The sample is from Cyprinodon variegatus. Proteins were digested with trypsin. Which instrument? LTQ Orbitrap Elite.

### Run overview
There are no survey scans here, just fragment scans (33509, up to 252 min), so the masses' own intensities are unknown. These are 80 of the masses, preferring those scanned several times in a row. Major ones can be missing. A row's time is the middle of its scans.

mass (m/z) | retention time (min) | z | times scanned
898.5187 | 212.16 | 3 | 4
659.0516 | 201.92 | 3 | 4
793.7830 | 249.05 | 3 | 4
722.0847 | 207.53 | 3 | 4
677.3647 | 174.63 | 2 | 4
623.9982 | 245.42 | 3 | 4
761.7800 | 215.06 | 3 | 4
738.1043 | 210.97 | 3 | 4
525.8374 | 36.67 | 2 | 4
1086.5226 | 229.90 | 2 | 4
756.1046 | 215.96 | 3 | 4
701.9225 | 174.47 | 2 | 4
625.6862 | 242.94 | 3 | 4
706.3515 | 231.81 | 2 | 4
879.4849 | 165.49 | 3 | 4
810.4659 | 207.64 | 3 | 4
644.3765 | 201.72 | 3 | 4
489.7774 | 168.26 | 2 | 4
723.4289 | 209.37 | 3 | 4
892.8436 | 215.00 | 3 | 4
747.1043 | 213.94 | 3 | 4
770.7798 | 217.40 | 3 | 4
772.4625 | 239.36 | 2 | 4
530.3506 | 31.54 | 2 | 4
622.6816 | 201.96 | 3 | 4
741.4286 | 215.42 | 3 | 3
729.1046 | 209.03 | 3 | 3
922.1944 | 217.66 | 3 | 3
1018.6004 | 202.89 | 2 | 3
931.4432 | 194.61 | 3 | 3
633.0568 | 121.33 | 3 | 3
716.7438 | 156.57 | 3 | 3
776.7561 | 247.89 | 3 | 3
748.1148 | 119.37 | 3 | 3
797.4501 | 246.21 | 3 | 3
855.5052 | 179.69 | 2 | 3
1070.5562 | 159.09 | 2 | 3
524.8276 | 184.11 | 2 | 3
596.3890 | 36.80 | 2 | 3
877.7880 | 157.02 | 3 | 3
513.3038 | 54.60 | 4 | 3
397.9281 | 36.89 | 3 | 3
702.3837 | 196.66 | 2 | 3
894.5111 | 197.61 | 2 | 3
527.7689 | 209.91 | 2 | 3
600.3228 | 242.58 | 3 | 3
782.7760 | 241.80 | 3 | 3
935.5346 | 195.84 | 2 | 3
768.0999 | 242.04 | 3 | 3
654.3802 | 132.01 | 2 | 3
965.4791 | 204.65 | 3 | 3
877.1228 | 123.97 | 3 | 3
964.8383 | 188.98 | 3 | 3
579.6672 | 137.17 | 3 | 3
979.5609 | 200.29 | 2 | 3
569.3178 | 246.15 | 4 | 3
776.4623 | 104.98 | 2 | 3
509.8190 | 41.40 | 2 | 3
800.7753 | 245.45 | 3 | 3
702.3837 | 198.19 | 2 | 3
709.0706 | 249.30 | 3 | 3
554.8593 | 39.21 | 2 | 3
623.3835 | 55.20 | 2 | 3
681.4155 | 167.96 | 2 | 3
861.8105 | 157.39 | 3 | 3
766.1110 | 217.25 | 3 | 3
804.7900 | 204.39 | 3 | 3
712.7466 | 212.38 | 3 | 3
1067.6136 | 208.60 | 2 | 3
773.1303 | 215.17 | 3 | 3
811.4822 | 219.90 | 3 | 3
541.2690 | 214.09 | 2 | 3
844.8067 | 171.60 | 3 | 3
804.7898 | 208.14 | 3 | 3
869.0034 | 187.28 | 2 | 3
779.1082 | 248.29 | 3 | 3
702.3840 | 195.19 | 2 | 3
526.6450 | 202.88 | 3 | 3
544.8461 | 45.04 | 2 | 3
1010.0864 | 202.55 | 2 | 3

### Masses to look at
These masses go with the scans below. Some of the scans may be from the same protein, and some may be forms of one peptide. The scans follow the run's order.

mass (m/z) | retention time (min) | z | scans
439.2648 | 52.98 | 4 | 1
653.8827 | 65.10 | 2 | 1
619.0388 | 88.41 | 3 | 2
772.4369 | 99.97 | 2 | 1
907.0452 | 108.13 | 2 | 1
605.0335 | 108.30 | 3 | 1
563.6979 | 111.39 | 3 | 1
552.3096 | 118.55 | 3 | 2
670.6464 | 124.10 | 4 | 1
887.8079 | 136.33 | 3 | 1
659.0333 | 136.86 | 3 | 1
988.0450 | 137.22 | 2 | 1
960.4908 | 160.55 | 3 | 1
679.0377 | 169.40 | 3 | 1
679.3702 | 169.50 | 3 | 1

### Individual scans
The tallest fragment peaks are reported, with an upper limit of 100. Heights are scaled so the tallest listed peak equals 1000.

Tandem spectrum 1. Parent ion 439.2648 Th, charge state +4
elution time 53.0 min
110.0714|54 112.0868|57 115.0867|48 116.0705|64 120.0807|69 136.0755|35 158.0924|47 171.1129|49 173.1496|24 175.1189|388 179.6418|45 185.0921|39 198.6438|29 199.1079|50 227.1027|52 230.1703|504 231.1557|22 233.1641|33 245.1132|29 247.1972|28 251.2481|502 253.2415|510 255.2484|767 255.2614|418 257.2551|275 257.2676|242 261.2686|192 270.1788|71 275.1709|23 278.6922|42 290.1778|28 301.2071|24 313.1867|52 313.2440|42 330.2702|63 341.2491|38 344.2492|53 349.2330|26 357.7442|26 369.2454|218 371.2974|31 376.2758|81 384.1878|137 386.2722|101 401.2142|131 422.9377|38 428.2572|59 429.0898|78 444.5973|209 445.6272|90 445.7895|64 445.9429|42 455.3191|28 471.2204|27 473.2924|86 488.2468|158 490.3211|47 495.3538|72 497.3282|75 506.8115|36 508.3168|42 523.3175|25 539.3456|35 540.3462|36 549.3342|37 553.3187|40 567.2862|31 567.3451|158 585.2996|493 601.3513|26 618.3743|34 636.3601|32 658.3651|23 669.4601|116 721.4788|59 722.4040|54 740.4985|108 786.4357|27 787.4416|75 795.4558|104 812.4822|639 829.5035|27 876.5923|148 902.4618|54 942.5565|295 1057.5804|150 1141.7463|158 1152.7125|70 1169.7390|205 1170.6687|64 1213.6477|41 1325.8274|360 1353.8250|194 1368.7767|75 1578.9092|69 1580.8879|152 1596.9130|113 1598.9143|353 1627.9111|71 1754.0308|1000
Leading candidate: (tmt)-RPTLDK(tmt)PSPER (0.99)
Source protein: Hydroxysteroid (17-beta) dehydrogenase 12b (A0A3Q2CDU9)
Peak annotations:
y1 175.12
y3 401.21
y4 488.25
y5 585.30
y6 942.56
y7 1057.58
y8 1170.67
y9(2+) 636.36
y10 1368.78
b1 386.27
b4(2+) 349.23
b5 812.48
b6 1169.74
b7(3+) 422.94
b8 1353.83
y1-NH3 158.09
y3-NH3 384.19
y4-NH3 471.22
y5-H2O 567.29
b3-NH3 567.35
b5-NH3 795.46
b6-NH3 1152.71
a6 1141.75
a8 1325.83
parent 1754.03
imm. R-NH3 112.09
whole tag 230.17

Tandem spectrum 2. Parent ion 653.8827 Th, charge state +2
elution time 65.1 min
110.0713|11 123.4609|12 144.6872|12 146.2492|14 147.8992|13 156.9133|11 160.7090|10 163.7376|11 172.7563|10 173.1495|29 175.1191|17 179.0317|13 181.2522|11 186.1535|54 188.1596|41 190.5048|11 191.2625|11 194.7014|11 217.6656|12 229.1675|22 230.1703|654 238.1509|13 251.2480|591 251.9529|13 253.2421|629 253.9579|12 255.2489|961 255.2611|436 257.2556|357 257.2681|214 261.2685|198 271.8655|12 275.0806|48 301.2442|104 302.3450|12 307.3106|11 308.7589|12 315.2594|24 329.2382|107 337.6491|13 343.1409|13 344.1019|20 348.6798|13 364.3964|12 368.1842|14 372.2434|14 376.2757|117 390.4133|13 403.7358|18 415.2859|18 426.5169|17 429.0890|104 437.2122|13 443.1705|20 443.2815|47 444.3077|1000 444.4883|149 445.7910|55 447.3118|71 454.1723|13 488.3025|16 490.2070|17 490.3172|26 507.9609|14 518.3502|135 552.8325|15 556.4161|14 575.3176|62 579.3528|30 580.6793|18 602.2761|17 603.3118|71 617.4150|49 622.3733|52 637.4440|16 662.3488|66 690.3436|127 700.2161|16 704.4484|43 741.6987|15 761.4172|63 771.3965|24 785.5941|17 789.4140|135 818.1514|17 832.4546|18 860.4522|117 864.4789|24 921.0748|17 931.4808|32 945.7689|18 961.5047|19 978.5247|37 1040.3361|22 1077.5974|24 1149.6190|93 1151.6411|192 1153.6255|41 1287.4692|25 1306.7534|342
Leading candidate: (tmt)-VNC(cam)SVAAK(tmt) (0.99)
Source protein: Glycine cleavage system P protein (A0A3Q2D4F9)
Peak annotations:
y1 376.28
y2 447.31
y3 518.35
y4 617.42
y5 704.45
y6 864.48
y7 978.52
b1 329.24
b2 443.28
b3 603.31
b4 690.34
b5 789.41
b6 860.45
b7 931.48
y7-NH3 961.50
b5-H2O 771.40
a1 301.24
a2 415.29
a3 575.32
a4 662.35
a5 761.42
a6 832.45
parent 1306.75
whole tag 230.17

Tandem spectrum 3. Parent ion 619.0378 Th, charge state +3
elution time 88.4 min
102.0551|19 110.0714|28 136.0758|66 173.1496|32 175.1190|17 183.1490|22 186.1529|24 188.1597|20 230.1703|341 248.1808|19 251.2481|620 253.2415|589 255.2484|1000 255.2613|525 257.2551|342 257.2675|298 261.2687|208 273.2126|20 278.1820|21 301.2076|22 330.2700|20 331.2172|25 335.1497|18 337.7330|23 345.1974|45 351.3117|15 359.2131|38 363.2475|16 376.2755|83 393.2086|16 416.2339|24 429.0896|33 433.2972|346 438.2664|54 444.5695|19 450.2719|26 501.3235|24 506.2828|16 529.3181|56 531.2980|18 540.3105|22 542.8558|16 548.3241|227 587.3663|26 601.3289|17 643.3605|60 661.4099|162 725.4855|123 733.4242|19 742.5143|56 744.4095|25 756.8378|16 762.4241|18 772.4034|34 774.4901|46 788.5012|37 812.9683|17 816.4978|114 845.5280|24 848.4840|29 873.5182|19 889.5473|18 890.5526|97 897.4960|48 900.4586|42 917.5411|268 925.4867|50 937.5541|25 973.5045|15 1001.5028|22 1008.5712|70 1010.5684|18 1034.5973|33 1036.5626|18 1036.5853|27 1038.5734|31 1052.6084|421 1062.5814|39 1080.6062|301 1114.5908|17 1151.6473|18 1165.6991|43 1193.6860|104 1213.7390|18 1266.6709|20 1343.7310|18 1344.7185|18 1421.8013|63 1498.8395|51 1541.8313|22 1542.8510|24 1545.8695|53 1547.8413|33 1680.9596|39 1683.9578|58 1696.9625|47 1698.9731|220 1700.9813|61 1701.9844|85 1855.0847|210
Leading candidate: (tmt)-DK(tmt)NTYILN(deam)GK(tmt) selected as M+1 (0.90)
Source protein: Acyl-CoA dehydrogenase family member 11 (A0A3Q2DNG6)
Peak annotations:
y1 376.28
y2 433.30
y3 548.32
y4 661.41
y5 774.49
y6 937.55
b1 345.20
b3 816.50
b4 917.54
b5 1080.61
b6 1193.69
b8 1421.80
y3-NH3 531.30
b4-H2O(2+) 450.27
a3 788.50
a4 889.55
a5 1052.61
a6 1165.70
imm. Y 136.08
whole tag 230.17
a4 isotope 890.55

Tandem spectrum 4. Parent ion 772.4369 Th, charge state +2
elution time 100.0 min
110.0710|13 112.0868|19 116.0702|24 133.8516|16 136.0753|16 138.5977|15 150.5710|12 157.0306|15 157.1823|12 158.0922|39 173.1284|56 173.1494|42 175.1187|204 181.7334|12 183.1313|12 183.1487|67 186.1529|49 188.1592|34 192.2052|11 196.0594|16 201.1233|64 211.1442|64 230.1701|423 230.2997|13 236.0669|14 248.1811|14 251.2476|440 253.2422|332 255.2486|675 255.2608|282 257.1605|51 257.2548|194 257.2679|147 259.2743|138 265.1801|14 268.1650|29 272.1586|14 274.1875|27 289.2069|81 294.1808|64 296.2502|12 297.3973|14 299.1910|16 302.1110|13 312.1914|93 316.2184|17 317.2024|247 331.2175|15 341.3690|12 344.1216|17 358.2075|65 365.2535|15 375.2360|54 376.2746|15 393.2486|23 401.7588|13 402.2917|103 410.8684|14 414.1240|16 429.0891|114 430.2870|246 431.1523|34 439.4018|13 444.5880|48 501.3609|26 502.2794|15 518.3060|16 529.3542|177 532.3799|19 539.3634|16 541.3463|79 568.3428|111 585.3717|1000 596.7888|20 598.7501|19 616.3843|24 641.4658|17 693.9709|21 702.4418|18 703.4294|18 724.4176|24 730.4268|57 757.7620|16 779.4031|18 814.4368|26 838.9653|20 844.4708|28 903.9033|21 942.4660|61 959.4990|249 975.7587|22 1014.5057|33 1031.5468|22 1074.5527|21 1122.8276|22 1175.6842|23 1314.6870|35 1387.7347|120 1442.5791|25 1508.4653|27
Leading candidate: (tmt)-SLVSNNDPLTVR (0.99)
Source protein: Acyl-CoA dehydrogenase family member 11 (A0A3Q2DNG6)
Peak annotations:
y1 175.12
y2 274.19
y3 375.24
y5 585.37
y7 814.44
b1 317.20
b2 430.29
b3 529.35
b4 616.38
b5 730.43
b6 844.47
b7 959.50
y1-NH3 158.09
y2-NH3 257.16
y3-NH3 358.21
y5-NH3 568.34
b7-NH3 942.47
a1 289.21
a2 402.29
a3 501.36
int. PLT-H2O 294.18
int. PLT 312.19
int. NND 344.12
int. SNND 431.15
imm. R-NH3 112.09
whole tag 230.17

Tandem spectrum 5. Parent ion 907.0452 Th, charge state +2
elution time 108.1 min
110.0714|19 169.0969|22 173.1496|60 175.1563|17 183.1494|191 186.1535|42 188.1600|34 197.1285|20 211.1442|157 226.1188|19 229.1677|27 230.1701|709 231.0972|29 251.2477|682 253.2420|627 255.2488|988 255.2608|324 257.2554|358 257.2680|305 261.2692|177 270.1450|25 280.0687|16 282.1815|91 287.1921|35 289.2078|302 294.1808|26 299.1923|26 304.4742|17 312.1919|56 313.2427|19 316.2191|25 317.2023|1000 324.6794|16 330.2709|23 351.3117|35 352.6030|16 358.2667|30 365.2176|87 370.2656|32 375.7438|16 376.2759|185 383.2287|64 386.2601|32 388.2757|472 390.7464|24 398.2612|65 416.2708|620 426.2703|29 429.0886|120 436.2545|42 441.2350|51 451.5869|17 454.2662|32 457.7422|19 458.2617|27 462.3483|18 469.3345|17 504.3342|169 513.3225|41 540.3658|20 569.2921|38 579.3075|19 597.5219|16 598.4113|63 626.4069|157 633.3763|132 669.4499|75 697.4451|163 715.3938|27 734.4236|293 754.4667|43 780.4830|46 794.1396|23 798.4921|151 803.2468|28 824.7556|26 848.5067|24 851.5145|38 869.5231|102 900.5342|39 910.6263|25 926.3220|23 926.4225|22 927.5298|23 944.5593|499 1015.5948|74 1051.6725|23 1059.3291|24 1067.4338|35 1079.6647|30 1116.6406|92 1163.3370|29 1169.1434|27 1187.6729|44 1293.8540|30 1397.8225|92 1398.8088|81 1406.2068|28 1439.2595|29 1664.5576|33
Leading candidate: (tmt)-SVPLATAPITEQK(tmt) (0.99)
Source protein: Coatomer subunit gamma (A0A3Q2E3N3)
Peak annotations:
y1 376.28
y2 504.33
y3 633.38
y4 734.42
y6 944.56
y7 1015.59
y8 1116.64
y9 1187.67
y11 1397.82
b1 317.20
b2 416.27
b3 513.32
b4 626.41
b5 697.45
b6 798.49
b7 869.52
b9 1079.66
y1-H2O 358.27
y6-NH3 927.53
b2-H2O 398.26
b6-H2O 780.48
b7-H2O 851.51
a1 289.21
a2 388.28
a4 598.41
a5 669.45
a9 1051.67
int. AP 169.10
int. PL-CO 183.15
int. VP 197.13
int. PL 211.14
int. TE 231.10
int. TAP 270.15
int. PLA 282.18
int. PIT-H2O 294.18
int. PIT 312.19
int. PLAT 383.23
int. PITE 441.24
int. PLATA 454.27
int. PITEQ 569.29
whole tag 230.17

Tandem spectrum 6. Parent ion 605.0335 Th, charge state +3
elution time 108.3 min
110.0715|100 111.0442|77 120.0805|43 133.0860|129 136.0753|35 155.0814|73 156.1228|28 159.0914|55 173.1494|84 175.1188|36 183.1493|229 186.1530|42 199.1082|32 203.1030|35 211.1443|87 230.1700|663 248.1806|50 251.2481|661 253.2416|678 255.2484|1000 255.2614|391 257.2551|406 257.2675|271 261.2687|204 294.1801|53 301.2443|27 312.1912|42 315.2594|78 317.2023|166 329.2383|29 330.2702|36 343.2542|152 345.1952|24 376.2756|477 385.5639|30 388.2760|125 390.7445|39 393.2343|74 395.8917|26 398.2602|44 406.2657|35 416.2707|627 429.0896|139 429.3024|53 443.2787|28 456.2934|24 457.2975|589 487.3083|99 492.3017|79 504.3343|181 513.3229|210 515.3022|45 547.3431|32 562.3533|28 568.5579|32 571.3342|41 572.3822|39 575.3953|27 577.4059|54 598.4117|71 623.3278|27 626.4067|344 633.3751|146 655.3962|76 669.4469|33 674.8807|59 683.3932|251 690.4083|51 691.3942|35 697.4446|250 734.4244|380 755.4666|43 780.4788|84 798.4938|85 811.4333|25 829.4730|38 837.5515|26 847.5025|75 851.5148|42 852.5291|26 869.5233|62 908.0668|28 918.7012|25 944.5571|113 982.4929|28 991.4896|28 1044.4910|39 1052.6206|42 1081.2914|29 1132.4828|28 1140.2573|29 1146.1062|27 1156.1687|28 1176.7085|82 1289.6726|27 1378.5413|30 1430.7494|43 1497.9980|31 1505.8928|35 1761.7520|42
The same neutral mass as scan 5, at another charge and at about the same time. Recurring here: that scan's b5, b6, b7, y1, y2, y3, y4 and y6.
Leading candidate: (tmt)-SVPLATAPITEQK(tmt) (0.99)
Source protein: Coatomer subunit gamma (A0A3Q2E3N3)
Peak annotations:
y1 376.28
y2 504.33
y3 633.38
y4 734.42
y5 847.50
y6 944.56
b1 317.20
b2 416.27
b3 513.32
b4 626.41
b5 697.44
b6 798.49
b7 869.52
y2-NH3 487.31
y11-H2O(2+) 690.41
b2-H2O 398.26
b6-H2O 780.48
b7-H2O 851.51
a2 388.28
a4 598.41
a5 669.45
int. PIT-H2O 294.18
int. PIT 312.19
whole tag 230.17

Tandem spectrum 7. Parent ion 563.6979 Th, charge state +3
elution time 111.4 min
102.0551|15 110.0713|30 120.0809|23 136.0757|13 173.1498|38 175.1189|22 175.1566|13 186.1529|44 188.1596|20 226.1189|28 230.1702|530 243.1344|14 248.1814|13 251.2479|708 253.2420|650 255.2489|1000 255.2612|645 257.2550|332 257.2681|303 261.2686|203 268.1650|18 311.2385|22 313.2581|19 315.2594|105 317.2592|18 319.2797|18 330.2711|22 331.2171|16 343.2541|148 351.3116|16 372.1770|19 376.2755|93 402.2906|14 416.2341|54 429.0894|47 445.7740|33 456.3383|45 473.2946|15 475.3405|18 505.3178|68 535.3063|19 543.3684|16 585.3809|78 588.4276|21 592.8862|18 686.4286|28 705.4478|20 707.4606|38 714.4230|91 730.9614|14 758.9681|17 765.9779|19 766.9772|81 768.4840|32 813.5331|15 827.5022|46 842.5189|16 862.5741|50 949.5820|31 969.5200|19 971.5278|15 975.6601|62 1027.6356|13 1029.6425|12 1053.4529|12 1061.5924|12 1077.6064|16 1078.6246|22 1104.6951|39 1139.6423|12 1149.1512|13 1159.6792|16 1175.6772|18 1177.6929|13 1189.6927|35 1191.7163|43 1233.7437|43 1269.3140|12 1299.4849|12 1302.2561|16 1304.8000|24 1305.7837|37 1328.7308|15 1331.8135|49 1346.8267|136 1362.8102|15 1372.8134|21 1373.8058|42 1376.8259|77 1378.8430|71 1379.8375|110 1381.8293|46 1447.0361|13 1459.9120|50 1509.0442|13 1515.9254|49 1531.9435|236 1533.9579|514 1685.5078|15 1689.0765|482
Leading candidate: (tmt)-IIEELK(tmt)EK(tmt) (0.90)
Source protein: Acyl-CoA dehydrogenase family member 11 (A0A3Q2DNG6)
Peak annotations:
y1 376.28
y2 505.32
y3 862.57
y4 975.66
y5 1104.70
y6 1233.74
y7 1346.83
b1 343.25
b2 456.34
b3 585.38
b4 714.42
b5 827.50
b6(2+) 592.89
a1 315.26
a4 686.43
parent 1689.08
imm. E 102.06
whole tag 230.17

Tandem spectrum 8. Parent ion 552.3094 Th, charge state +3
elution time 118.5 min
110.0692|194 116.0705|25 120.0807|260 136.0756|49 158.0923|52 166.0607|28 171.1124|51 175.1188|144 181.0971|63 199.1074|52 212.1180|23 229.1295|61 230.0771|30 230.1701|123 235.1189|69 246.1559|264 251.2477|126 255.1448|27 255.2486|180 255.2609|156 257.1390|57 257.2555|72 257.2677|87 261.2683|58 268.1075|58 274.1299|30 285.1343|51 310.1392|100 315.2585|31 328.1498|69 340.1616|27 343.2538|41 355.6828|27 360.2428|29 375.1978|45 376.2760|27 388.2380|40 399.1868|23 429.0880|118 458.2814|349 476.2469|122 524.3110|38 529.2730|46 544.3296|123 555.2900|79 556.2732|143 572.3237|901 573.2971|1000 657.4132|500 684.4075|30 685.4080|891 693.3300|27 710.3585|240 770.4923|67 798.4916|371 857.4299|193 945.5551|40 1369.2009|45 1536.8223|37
Leading candidate: (tmt)-LDNLIFHPTEAR (0.99)
Source protein: Acyl-CoA dehydrogenase family member 11 (A0A3Q2DNG6)
Peak annotations:
y1 175.12
y2 246.16
y3 375.20
y4 476.25
y5 573.30
y6 710.36
y6(2+) 355.68
y7 857.43
b1 343.25
b2 458.28
b3 572.32
b4 685.41
b5 798.49
b6 945.56
y1-NH3 158.09
y2-NH3 229.13
y5-NH3 556.27
y6-NH3 693.33
a1 315.26
a3 544.33
a4 657.41
a5 770.49
int. PT-CO 171.11
int. PT-H2O 181.10
int. PT 199.11
int. DN 230.08
int. HP 235.12
int. FH-CO 257.14
int. FH 285.13
int. PTE-H2O 310.14
int. PTE 328.15
int. PTEA 399.19
imm. H 110.07
imm. F 120.08
whole tag 230.17

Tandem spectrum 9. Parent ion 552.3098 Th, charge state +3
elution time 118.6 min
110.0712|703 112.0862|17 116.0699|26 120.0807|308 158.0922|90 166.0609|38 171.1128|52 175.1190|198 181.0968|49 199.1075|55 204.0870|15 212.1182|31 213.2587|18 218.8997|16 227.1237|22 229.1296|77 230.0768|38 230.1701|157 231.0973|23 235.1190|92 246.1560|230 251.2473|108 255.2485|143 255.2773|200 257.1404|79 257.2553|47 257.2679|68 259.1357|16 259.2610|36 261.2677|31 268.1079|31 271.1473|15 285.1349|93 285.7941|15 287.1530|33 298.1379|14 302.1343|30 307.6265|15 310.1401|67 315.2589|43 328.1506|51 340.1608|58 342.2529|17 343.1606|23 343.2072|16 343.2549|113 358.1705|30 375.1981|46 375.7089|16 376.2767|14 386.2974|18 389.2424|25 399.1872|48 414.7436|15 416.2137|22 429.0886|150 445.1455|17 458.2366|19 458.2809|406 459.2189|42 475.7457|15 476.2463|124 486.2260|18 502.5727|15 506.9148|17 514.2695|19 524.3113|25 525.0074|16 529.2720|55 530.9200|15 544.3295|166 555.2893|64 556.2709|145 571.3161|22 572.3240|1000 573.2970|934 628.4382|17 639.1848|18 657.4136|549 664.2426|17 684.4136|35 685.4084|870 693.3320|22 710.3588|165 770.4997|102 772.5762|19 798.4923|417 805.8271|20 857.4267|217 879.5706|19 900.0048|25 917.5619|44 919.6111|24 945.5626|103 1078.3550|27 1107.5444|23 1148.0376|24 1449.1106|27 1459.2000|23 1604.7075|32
Same precursor as scan 8 and at about the same time. Shared peaks include that scan's b6, y1, y2, y3, y4, y5, y6 and y7.
Leading candidate: (tmt)-LDNLIFHPTEAR (0.99)
Source protein: Acyl-CoA dehydrogenase family member 11 (A0A3Q2DNG6)
Peak annotations:
y1 175.12
y2 246.16
y3 375.20
y4 476.25
y5 573.30
y5(2+) 287.15
y6 710.36
y7 857.43
b1 343.25
b2 458.28
b3 572.32
b4 685.41
b5 798.49
b6 945.56
y1-NH3 158.09
y2-NH3 229.13
y3-NH3 358.17
y4-H2O 458.24
y4-NH3 459.22
y5-NH3 556.27
y6-NH3 693.33
a1 315.26
a3 544.33
a4 657.41
a5 770.50
a6 917.56
int. PT-CO 171.11
int. PT-H2O 181.10
int. PT 199.11
int. DN 230.08
int. TE 231.10
int. HP 235.12
int. FH-CO 257.14
int. FH 285.13
int. TEA 302.13
int. PTE-H2O 310.14
int. PTE 328.15
int. DNL 343.16
int. PTEA 399.19
imm. H 110.07
imm. R-NH3 112.09
imm. F 120.08
whole tag 230.17

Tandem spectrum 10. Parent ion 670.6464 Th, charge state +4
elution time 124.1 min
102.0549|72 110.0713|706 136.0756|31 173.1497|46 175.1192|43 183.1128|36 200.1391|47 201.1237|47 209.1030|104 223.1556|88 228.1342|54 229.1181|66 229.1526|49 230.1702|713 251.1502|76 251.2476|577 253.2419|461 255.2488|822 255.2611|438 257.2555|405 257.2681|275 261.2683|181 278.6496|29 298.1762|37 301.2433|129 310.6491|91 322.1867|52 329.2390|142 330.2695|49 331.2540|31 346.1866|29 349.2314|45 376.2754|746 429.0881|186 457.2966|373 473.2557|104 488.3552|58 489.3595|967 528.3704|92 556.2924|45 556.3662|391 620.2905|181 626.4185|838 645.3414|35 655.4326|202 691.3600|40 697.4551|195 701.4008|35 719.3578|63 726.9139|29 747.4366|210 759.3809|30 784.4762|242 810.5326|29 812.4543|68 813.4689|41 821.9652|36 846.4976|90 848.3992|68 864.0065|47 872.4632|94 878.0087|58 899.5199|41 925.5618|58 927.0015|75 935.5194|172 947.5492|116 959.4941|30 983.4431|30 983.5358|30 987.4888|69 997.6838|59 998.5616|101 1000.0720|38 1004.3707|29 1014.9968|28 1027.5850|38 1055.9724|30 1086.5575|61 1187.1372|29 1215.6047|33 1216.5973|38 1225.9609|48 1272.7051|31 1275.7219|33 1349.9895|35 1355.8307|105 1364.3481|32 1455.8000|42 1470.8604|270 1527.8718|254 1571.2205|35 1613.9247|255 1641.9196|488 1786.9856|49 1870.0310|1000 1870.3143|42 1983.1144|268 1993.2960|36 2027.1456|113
Leading candidate: (tmt)-VQVVEVDK(tmt)DGNIDLAHLK(tmt) (0.99)
Source protein: Glycine cleavage system P protein (A0A3Q2D4F9)
Peak annotations:
y1 376.28
y2 489.36
y3 626.42
y4 697.46
y4(2+) 349.23
y5 810.53
y6 925.56
b1 329.24
b2 457.30
b3 556.37
b4 655.43
b5 784.48
b8 1355.83
b9 1470.86
b10 1527.87
b11 1641.92
b12(2+) 878.01
b13 1870.03
b13(2+) 935.52
b14 1983.11
b15(2+) 1027.59
b11-H2O(2+) 812.45
b13-NH3(2+) 927.00
a1 301.24
a3 528.37
a11 1613.92
int. QV-CO 200.14
int. VE-CO 201.12
int. AH 209.10
int. HL-CO 223.16
int. QV 228.13
int. VE 229.12
int. HL 251.15
int. LAH 322.19
int. DK(tmt)DG 645.34
int. EVDK(tmt) 701.40
imm. E 102.05
imm. H 110.07
whole tag 230.17

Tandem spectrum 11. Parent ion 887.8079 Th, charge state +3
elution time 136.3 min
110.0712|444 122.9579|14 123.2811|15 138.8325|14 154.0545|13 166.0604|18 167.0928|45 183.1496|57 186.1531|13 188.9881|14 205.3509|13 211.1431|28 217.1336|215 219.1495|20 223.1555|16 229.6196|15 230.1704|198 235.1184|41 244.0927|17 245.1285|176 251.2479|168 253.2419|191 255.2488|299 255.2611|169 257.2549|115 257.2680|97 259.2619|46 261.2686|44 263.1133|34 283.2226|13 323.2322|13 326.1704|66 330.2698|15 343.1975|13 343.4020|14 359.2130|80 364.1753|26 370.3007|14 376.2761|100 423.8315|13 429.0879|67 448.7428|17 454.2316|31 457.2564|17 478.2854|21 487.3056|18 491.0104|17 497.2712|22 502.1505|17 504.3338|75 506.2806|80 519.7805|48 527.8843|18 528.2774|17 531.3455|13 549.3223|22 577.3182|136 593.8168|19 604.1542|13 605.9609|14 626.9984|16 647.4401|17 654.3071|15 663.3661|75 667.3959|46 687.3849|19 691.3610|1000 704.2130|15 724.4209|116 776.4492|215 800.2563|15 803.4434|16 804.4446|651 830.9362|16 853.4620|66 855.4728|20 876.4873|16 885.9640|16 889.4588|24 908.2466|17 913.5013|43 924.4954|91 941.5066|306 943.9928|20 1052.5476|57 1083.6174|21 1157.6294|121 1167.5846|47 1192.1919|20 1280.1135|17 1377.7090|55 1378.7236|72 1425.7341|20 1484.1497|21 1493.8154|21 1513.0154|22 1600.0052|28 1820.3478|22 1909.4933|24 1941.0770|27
Leading candidate: (tmt)-EFANIHPFVPLDQAEGYQK(tmt) (0.99)
Source protein: Glycine cleavage system P protein (A0A3Q2D4F9)
Peak annotations:
y1 376.28
y2 504.33
y3 667.40
y4 724.42
y5 853.46
y6 924.50
y7 1052.55
y8 1167.58
y10 1377.71
b1 359.21
b2 506.28
b3 577.32
b4 691.36
b5 804.44
b6 941.51
b7(2+) 519.78
y2-NH3 487.31
a2 478.29
a3 549.32
a4 663.37
a5 776.45
int. PL-CO 183.15
int. PL 211.14
int. PF-CO 217.13
int. HP 235.12
int. DQ 244.09
int. PF 245.13
int. PLD 326.17
int. PLDQ 454.23
int. PLDQAE 654.31
imm. H 110.07
whole tag 230.17
y10 isotope 1378.72

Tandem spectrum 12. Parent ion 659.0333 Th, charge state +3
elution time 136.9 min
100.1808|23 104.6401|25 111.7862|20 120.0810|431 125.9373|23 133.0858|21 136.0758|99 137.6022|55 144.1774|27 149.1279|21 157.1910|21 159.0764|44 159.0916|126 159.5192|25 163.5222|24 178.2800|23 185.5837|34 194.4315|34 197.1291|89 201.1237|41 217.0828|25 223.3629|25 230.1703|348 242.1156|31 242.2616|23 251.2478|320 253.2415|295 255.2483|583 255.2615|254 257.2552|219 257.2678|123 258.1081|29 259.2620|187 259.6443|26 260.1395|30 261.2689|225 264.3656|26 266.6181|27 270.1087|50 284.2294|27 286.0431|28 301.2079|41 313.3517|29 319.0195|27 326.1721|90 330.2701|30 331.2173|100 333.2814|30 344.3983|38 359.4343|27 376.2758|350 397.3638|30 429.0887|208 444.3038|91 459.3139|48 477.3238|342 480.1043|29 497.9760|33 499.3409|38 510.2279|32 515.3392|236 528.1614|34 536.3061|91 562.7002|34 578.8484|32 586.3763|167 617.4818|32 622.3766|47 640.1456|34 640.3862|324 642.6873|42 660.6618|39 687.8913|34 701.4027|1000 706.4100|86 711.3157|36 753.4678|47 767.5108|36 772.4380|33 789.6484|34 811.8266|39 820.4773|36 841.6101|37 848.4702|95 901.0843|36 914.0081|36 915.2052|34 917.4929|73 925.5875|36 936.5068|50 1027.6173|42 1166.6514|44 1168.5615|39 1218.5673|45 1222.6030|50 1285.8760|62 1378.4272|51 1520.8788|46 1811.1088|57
Leading candidate: (tmt)-TIAADFSATDIYTK(tmt) (0.99)
Source protein: Hydroxysteroid (17-beta) dehydrogenase 12b (A0A3Q2CDU9)
Peak annotations:
y1 376.28
y2 477.32
y3 640.39
y4 753.47
b1 331.22
b2 444.30
b3 515.34
b4 586.38
b5 701.40
b6 848.47
y2-H2O 459.31
y3-H2O 622.38
b7-H2O 917.49
a6 820.48
int. AAD 258.11
imm. F 120.08
imm. Y 136.08
whole tag 230.17

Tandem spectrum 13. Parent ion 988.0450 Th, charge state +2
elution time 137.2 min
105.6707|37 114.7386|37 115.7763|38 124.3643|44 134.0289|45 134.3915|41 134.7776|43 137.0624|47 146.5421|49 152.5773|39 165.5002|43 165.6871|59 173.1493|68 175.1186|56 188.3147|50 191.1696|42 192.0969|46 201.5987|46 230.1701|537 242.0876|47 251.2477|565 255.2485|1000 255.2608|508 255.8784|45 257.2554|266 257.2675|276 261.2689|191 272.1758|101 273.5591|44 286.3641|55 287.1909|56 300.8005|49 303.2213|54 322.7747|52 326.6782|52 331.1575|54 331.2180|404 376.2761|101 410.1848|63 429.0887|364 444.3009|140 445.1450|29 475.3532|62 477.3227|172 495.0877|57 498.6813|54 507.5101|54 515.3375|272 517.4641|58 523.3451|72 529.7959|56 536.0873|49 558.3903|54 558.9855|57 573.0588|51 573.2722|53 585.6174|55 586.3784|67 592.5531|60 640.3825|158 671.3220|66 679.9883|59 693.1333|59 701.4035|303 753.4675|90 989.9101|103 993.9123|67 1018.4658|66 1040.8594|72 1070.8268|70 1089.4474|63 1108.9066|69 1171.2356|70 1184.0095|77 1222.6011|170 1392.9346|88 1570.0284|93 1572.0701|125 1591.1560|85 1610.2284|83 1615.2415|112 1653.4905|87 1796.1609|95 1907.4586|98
The same neutral mass as scan 12, at another charge and at about the same time. The peaks in common include that scan's b2, b3, b4, b5, y1, y2, y3 and y4.
Leading candidate: (tmt)-TIAADFSATDIYTK(tmt) (0.99)
Source protein: Hydroxysteroid (17-beta) dehydrogenase 12b (A0A3Q2CDU9)
Peak annotations:
y1 376.28
y2 477.32
y3 640.38
y4 753.47
b1 331.22
b2 444.30
b3 515.34
b4 586.38
b5 701.40
b10 1222.60
a1 303.22
whole tag 230.17

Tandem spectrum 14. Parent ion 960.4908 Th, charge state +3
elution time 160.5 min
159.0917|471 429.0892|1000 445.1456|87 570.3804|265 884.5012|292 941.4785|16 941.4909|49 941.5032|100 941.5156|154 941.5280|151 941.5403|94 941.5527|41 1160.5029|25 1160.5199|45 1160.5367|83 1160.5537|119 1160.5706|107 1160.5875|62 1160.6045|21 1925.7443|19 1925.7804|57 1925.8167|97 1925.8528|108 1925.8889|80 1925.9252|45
Leading candidate: (tmt)-NLLENAGWVTQYTPYQPEVSQGR (0.60) / something else (0.40)
Source protein: Glycine cleavage system P protein (A0A3Q2D4F9), if the peptide is right
Peak annotations:
y10 1160.57
b3 570.38
b6 884.50
b7 941.53
imm. W 159.09

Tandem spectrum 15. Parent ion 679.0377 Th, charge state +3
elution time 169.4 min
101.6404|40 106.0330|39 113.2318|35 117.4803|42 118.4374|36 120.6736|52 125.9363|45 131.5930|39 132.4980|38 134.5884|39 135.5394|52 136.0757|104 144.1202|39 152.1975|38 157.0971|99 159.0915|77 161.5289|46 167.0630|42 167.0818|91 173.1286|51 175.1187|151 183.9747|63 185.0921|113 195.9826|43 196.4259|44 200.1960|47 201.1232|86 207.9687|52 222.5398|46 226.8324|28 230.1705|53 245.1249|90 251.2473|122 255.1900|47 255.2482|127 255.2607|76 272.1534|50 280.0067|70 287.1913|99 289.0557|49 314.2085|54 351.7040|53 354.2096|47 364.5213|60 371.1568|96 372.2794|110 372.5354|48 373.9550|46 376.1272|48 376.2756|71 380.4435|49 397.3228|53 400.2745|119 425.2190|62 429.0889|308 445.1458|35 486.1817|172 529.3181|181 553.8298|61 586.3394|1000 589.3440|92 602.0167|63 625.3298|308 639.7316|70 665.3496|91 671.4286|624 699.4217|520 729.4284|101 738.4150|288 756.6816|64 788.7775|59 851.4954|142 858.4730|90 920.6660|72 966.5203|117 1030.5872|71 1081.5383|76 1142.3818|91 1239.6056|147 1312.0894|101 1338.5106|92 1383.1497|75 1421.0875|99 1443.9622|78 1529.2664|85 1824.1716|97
Leading candidate: (tmt)-GIEGIPSADDLISIYSR (0.99)
Source protein: Acyl-CoA dehydrogenase family member 11 (A0A3Q2DNG6)
Peak annotations:
y1 175.12
y3 425.22
y5 625.33
y6 738.42
y7 851.50
y8 966.52
b1 287.19
b2 400.27
b3 529.32
b4 586.34
b5 699.42
y2-NH3 245.12
a2 372.28
a5 671.43
int. LIS 314.21
int. PSAD 371.16
int. PSADD 486.18
imm. Y 136.08
whole tag 230.17

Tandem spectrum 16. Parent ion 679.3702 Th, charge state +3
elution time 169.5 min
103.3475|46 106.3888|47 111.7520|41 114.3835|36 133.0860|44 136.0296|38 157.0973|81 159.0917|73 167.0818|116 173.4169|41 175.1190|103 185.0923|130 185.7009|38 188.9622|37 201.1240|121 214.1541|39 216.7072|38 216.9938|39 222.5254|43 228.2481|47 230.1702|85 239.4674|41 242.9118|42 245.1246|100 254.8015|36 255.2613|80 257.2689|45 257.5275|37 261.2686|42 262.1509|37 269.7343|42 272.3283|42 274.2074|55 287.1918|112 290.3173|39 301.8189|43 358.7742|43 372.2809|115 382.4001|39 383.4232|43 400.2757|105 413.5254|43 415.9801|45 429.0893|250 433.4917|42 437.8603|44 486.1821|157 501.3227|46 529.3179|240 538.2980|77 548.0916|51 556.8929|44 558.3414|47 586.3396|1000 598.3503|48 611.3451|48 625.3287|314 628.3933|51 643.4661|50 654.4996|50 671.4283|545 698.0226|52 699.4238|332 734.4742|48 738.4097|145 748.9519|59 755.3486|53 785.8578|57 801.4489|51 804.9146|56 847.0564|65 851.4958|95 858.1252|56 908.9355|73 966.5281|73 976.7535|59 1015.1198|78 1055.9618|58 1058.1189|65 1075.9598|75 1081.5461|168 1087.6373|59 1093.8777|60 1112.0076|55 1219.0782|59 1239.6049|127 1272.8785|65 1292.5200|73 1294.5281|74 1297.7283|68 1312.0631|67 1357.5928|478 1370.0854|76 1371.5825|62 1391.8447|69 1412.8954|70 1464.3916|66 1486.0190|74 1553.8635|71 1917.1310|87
Leading candidate: (tmt)-GIEGIPSADDLISIYSR selected as M+1 (0.99)
Source protein: Acyl-CoA dehydrogenase family member 11 (A0A3Q2DNG6)
Peak annotations:
y1 175.12
y2 262.15
y4 538.30
y5 625.33
y6 738.41
y7 851.50
y8 966.53
y9 1081.55
b1 287.19
b2 400.28
b3 529.32
b4 586.34
b5 699.42
y2-NH3 245.12
a2 372.28
a3 501.32
a4 558.34
a5 671.43
int. PSADD 486.18
whole tag 230.17

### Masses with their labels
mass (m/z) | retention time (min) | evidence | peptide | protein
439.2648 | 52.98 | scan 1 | (tmt)-RPTLDK(tmt)PSPER | Hydroxysteroid (17-beta) dehydrogenase 12b (A0A3Q2CDU9)
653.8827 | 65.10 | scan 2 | (tmt)-VNC(cam)SVAAK(tmt) | Glycine cleavage system P protein (A0A3Q2D4F9)
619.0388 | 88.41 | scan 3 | (tmt)-DK(tmt)NTYILN(deam)GK(tmt) selected as M+1 | Acyl-CoA dehydrogenase family member 11 (A0A3Q2DNG6)
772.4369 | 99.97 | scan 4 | (tmt)-SLVSNNDPLTVR | Acyl-CoA dehydrogenase family member 11 (A0A3Q2DNG6)
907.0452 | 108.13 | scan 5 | (tmt)-SVPLATAPITEQK(tmt) | Coatomer subunit gamma (A0A3Q2E3N3)
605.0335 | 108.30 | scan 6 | (tmt)-SVPLATAPITEQK(tmt) | Coatomer subunit gamma (A0A3Q2E3N3)
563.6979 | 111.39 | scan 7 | (tmt)-IIEELK(tmt)EK(tmt) | Acyl-CoA dehydrogenase family member 11 (A0A3Q2DNG6)
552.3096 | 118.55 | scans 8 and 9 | (tmt)-LDNLIFHPTEAR | Acyl-CoA dehydrogenase family member 11 (A0A3Q2DNG6)
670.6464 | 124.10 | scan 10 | (tmt)-VQVVEVDK(tmt)DGNIDLAHLK(tmt) | Glycine cleavage system P protein (A0A3Q2D4F9)
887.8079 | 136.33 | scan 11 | (tmt)-EFANIHPFVPLDQAEGYQK(tmt) | Glycine cleavage system P protein (A0A3Q2D4F9)
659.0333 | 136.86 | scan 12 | (tmt)-TIAADFSATDIYTK(tmt) | Hydroxysteroid (17-beta) dehydrogenase 12b (A0A3Q2CDU9)
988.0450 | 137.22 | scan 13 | (tmt)-TIAADFSATDIYTK(tmt) | Hydroxysteroid (17-beta) dehydrogenase 12b (A0A3Q2CDU9)
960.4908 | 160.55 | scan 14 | (tmt)-NLLENAGWVTQYTPYQPEVSQGR (uncertain) | Glycine cleavage system P protein (A0A3Q2D4F9), if the peptide is right
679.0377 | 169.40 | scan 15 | (tmt)-GIEGIPSADDLISIYSR | Acyl-CoA dehydrogenase family member 11 (A0A3Q2DNG6)
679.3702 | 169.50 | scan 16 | (tmt)-GIEGIPSADDLISIYSR selected as M+1 | Acyl-CoA dehydrogenase family member 11 (A0A3Q2DNG6)

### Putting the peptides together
- Scans 1, 12 and 13: 2 peptides of Hydroxysteroid (17-beta) dehydrogenase 12b (A0A3Q2CDU9). These scans cover residues 58-71 and 193-203 of its 262 residues.
- Scans 2, 10 and 11: 3 peptides of Glycine cleavage system P protein (A0A3Q2D4F9). These scans cover residues 488-495, 623-641 and 713-730 of its 1067 residues. Scan 14 may belong here too.
- Scans 3, 4, 7, 8, 9, 15 and 16: 5 peptides of Acyl-CoA dehydrogenase family member 11 (A0A3Q2DNG6). These scans cover residues 32-43, 220-231, 274-290, 412-419 and 518-527 of its 773 residues.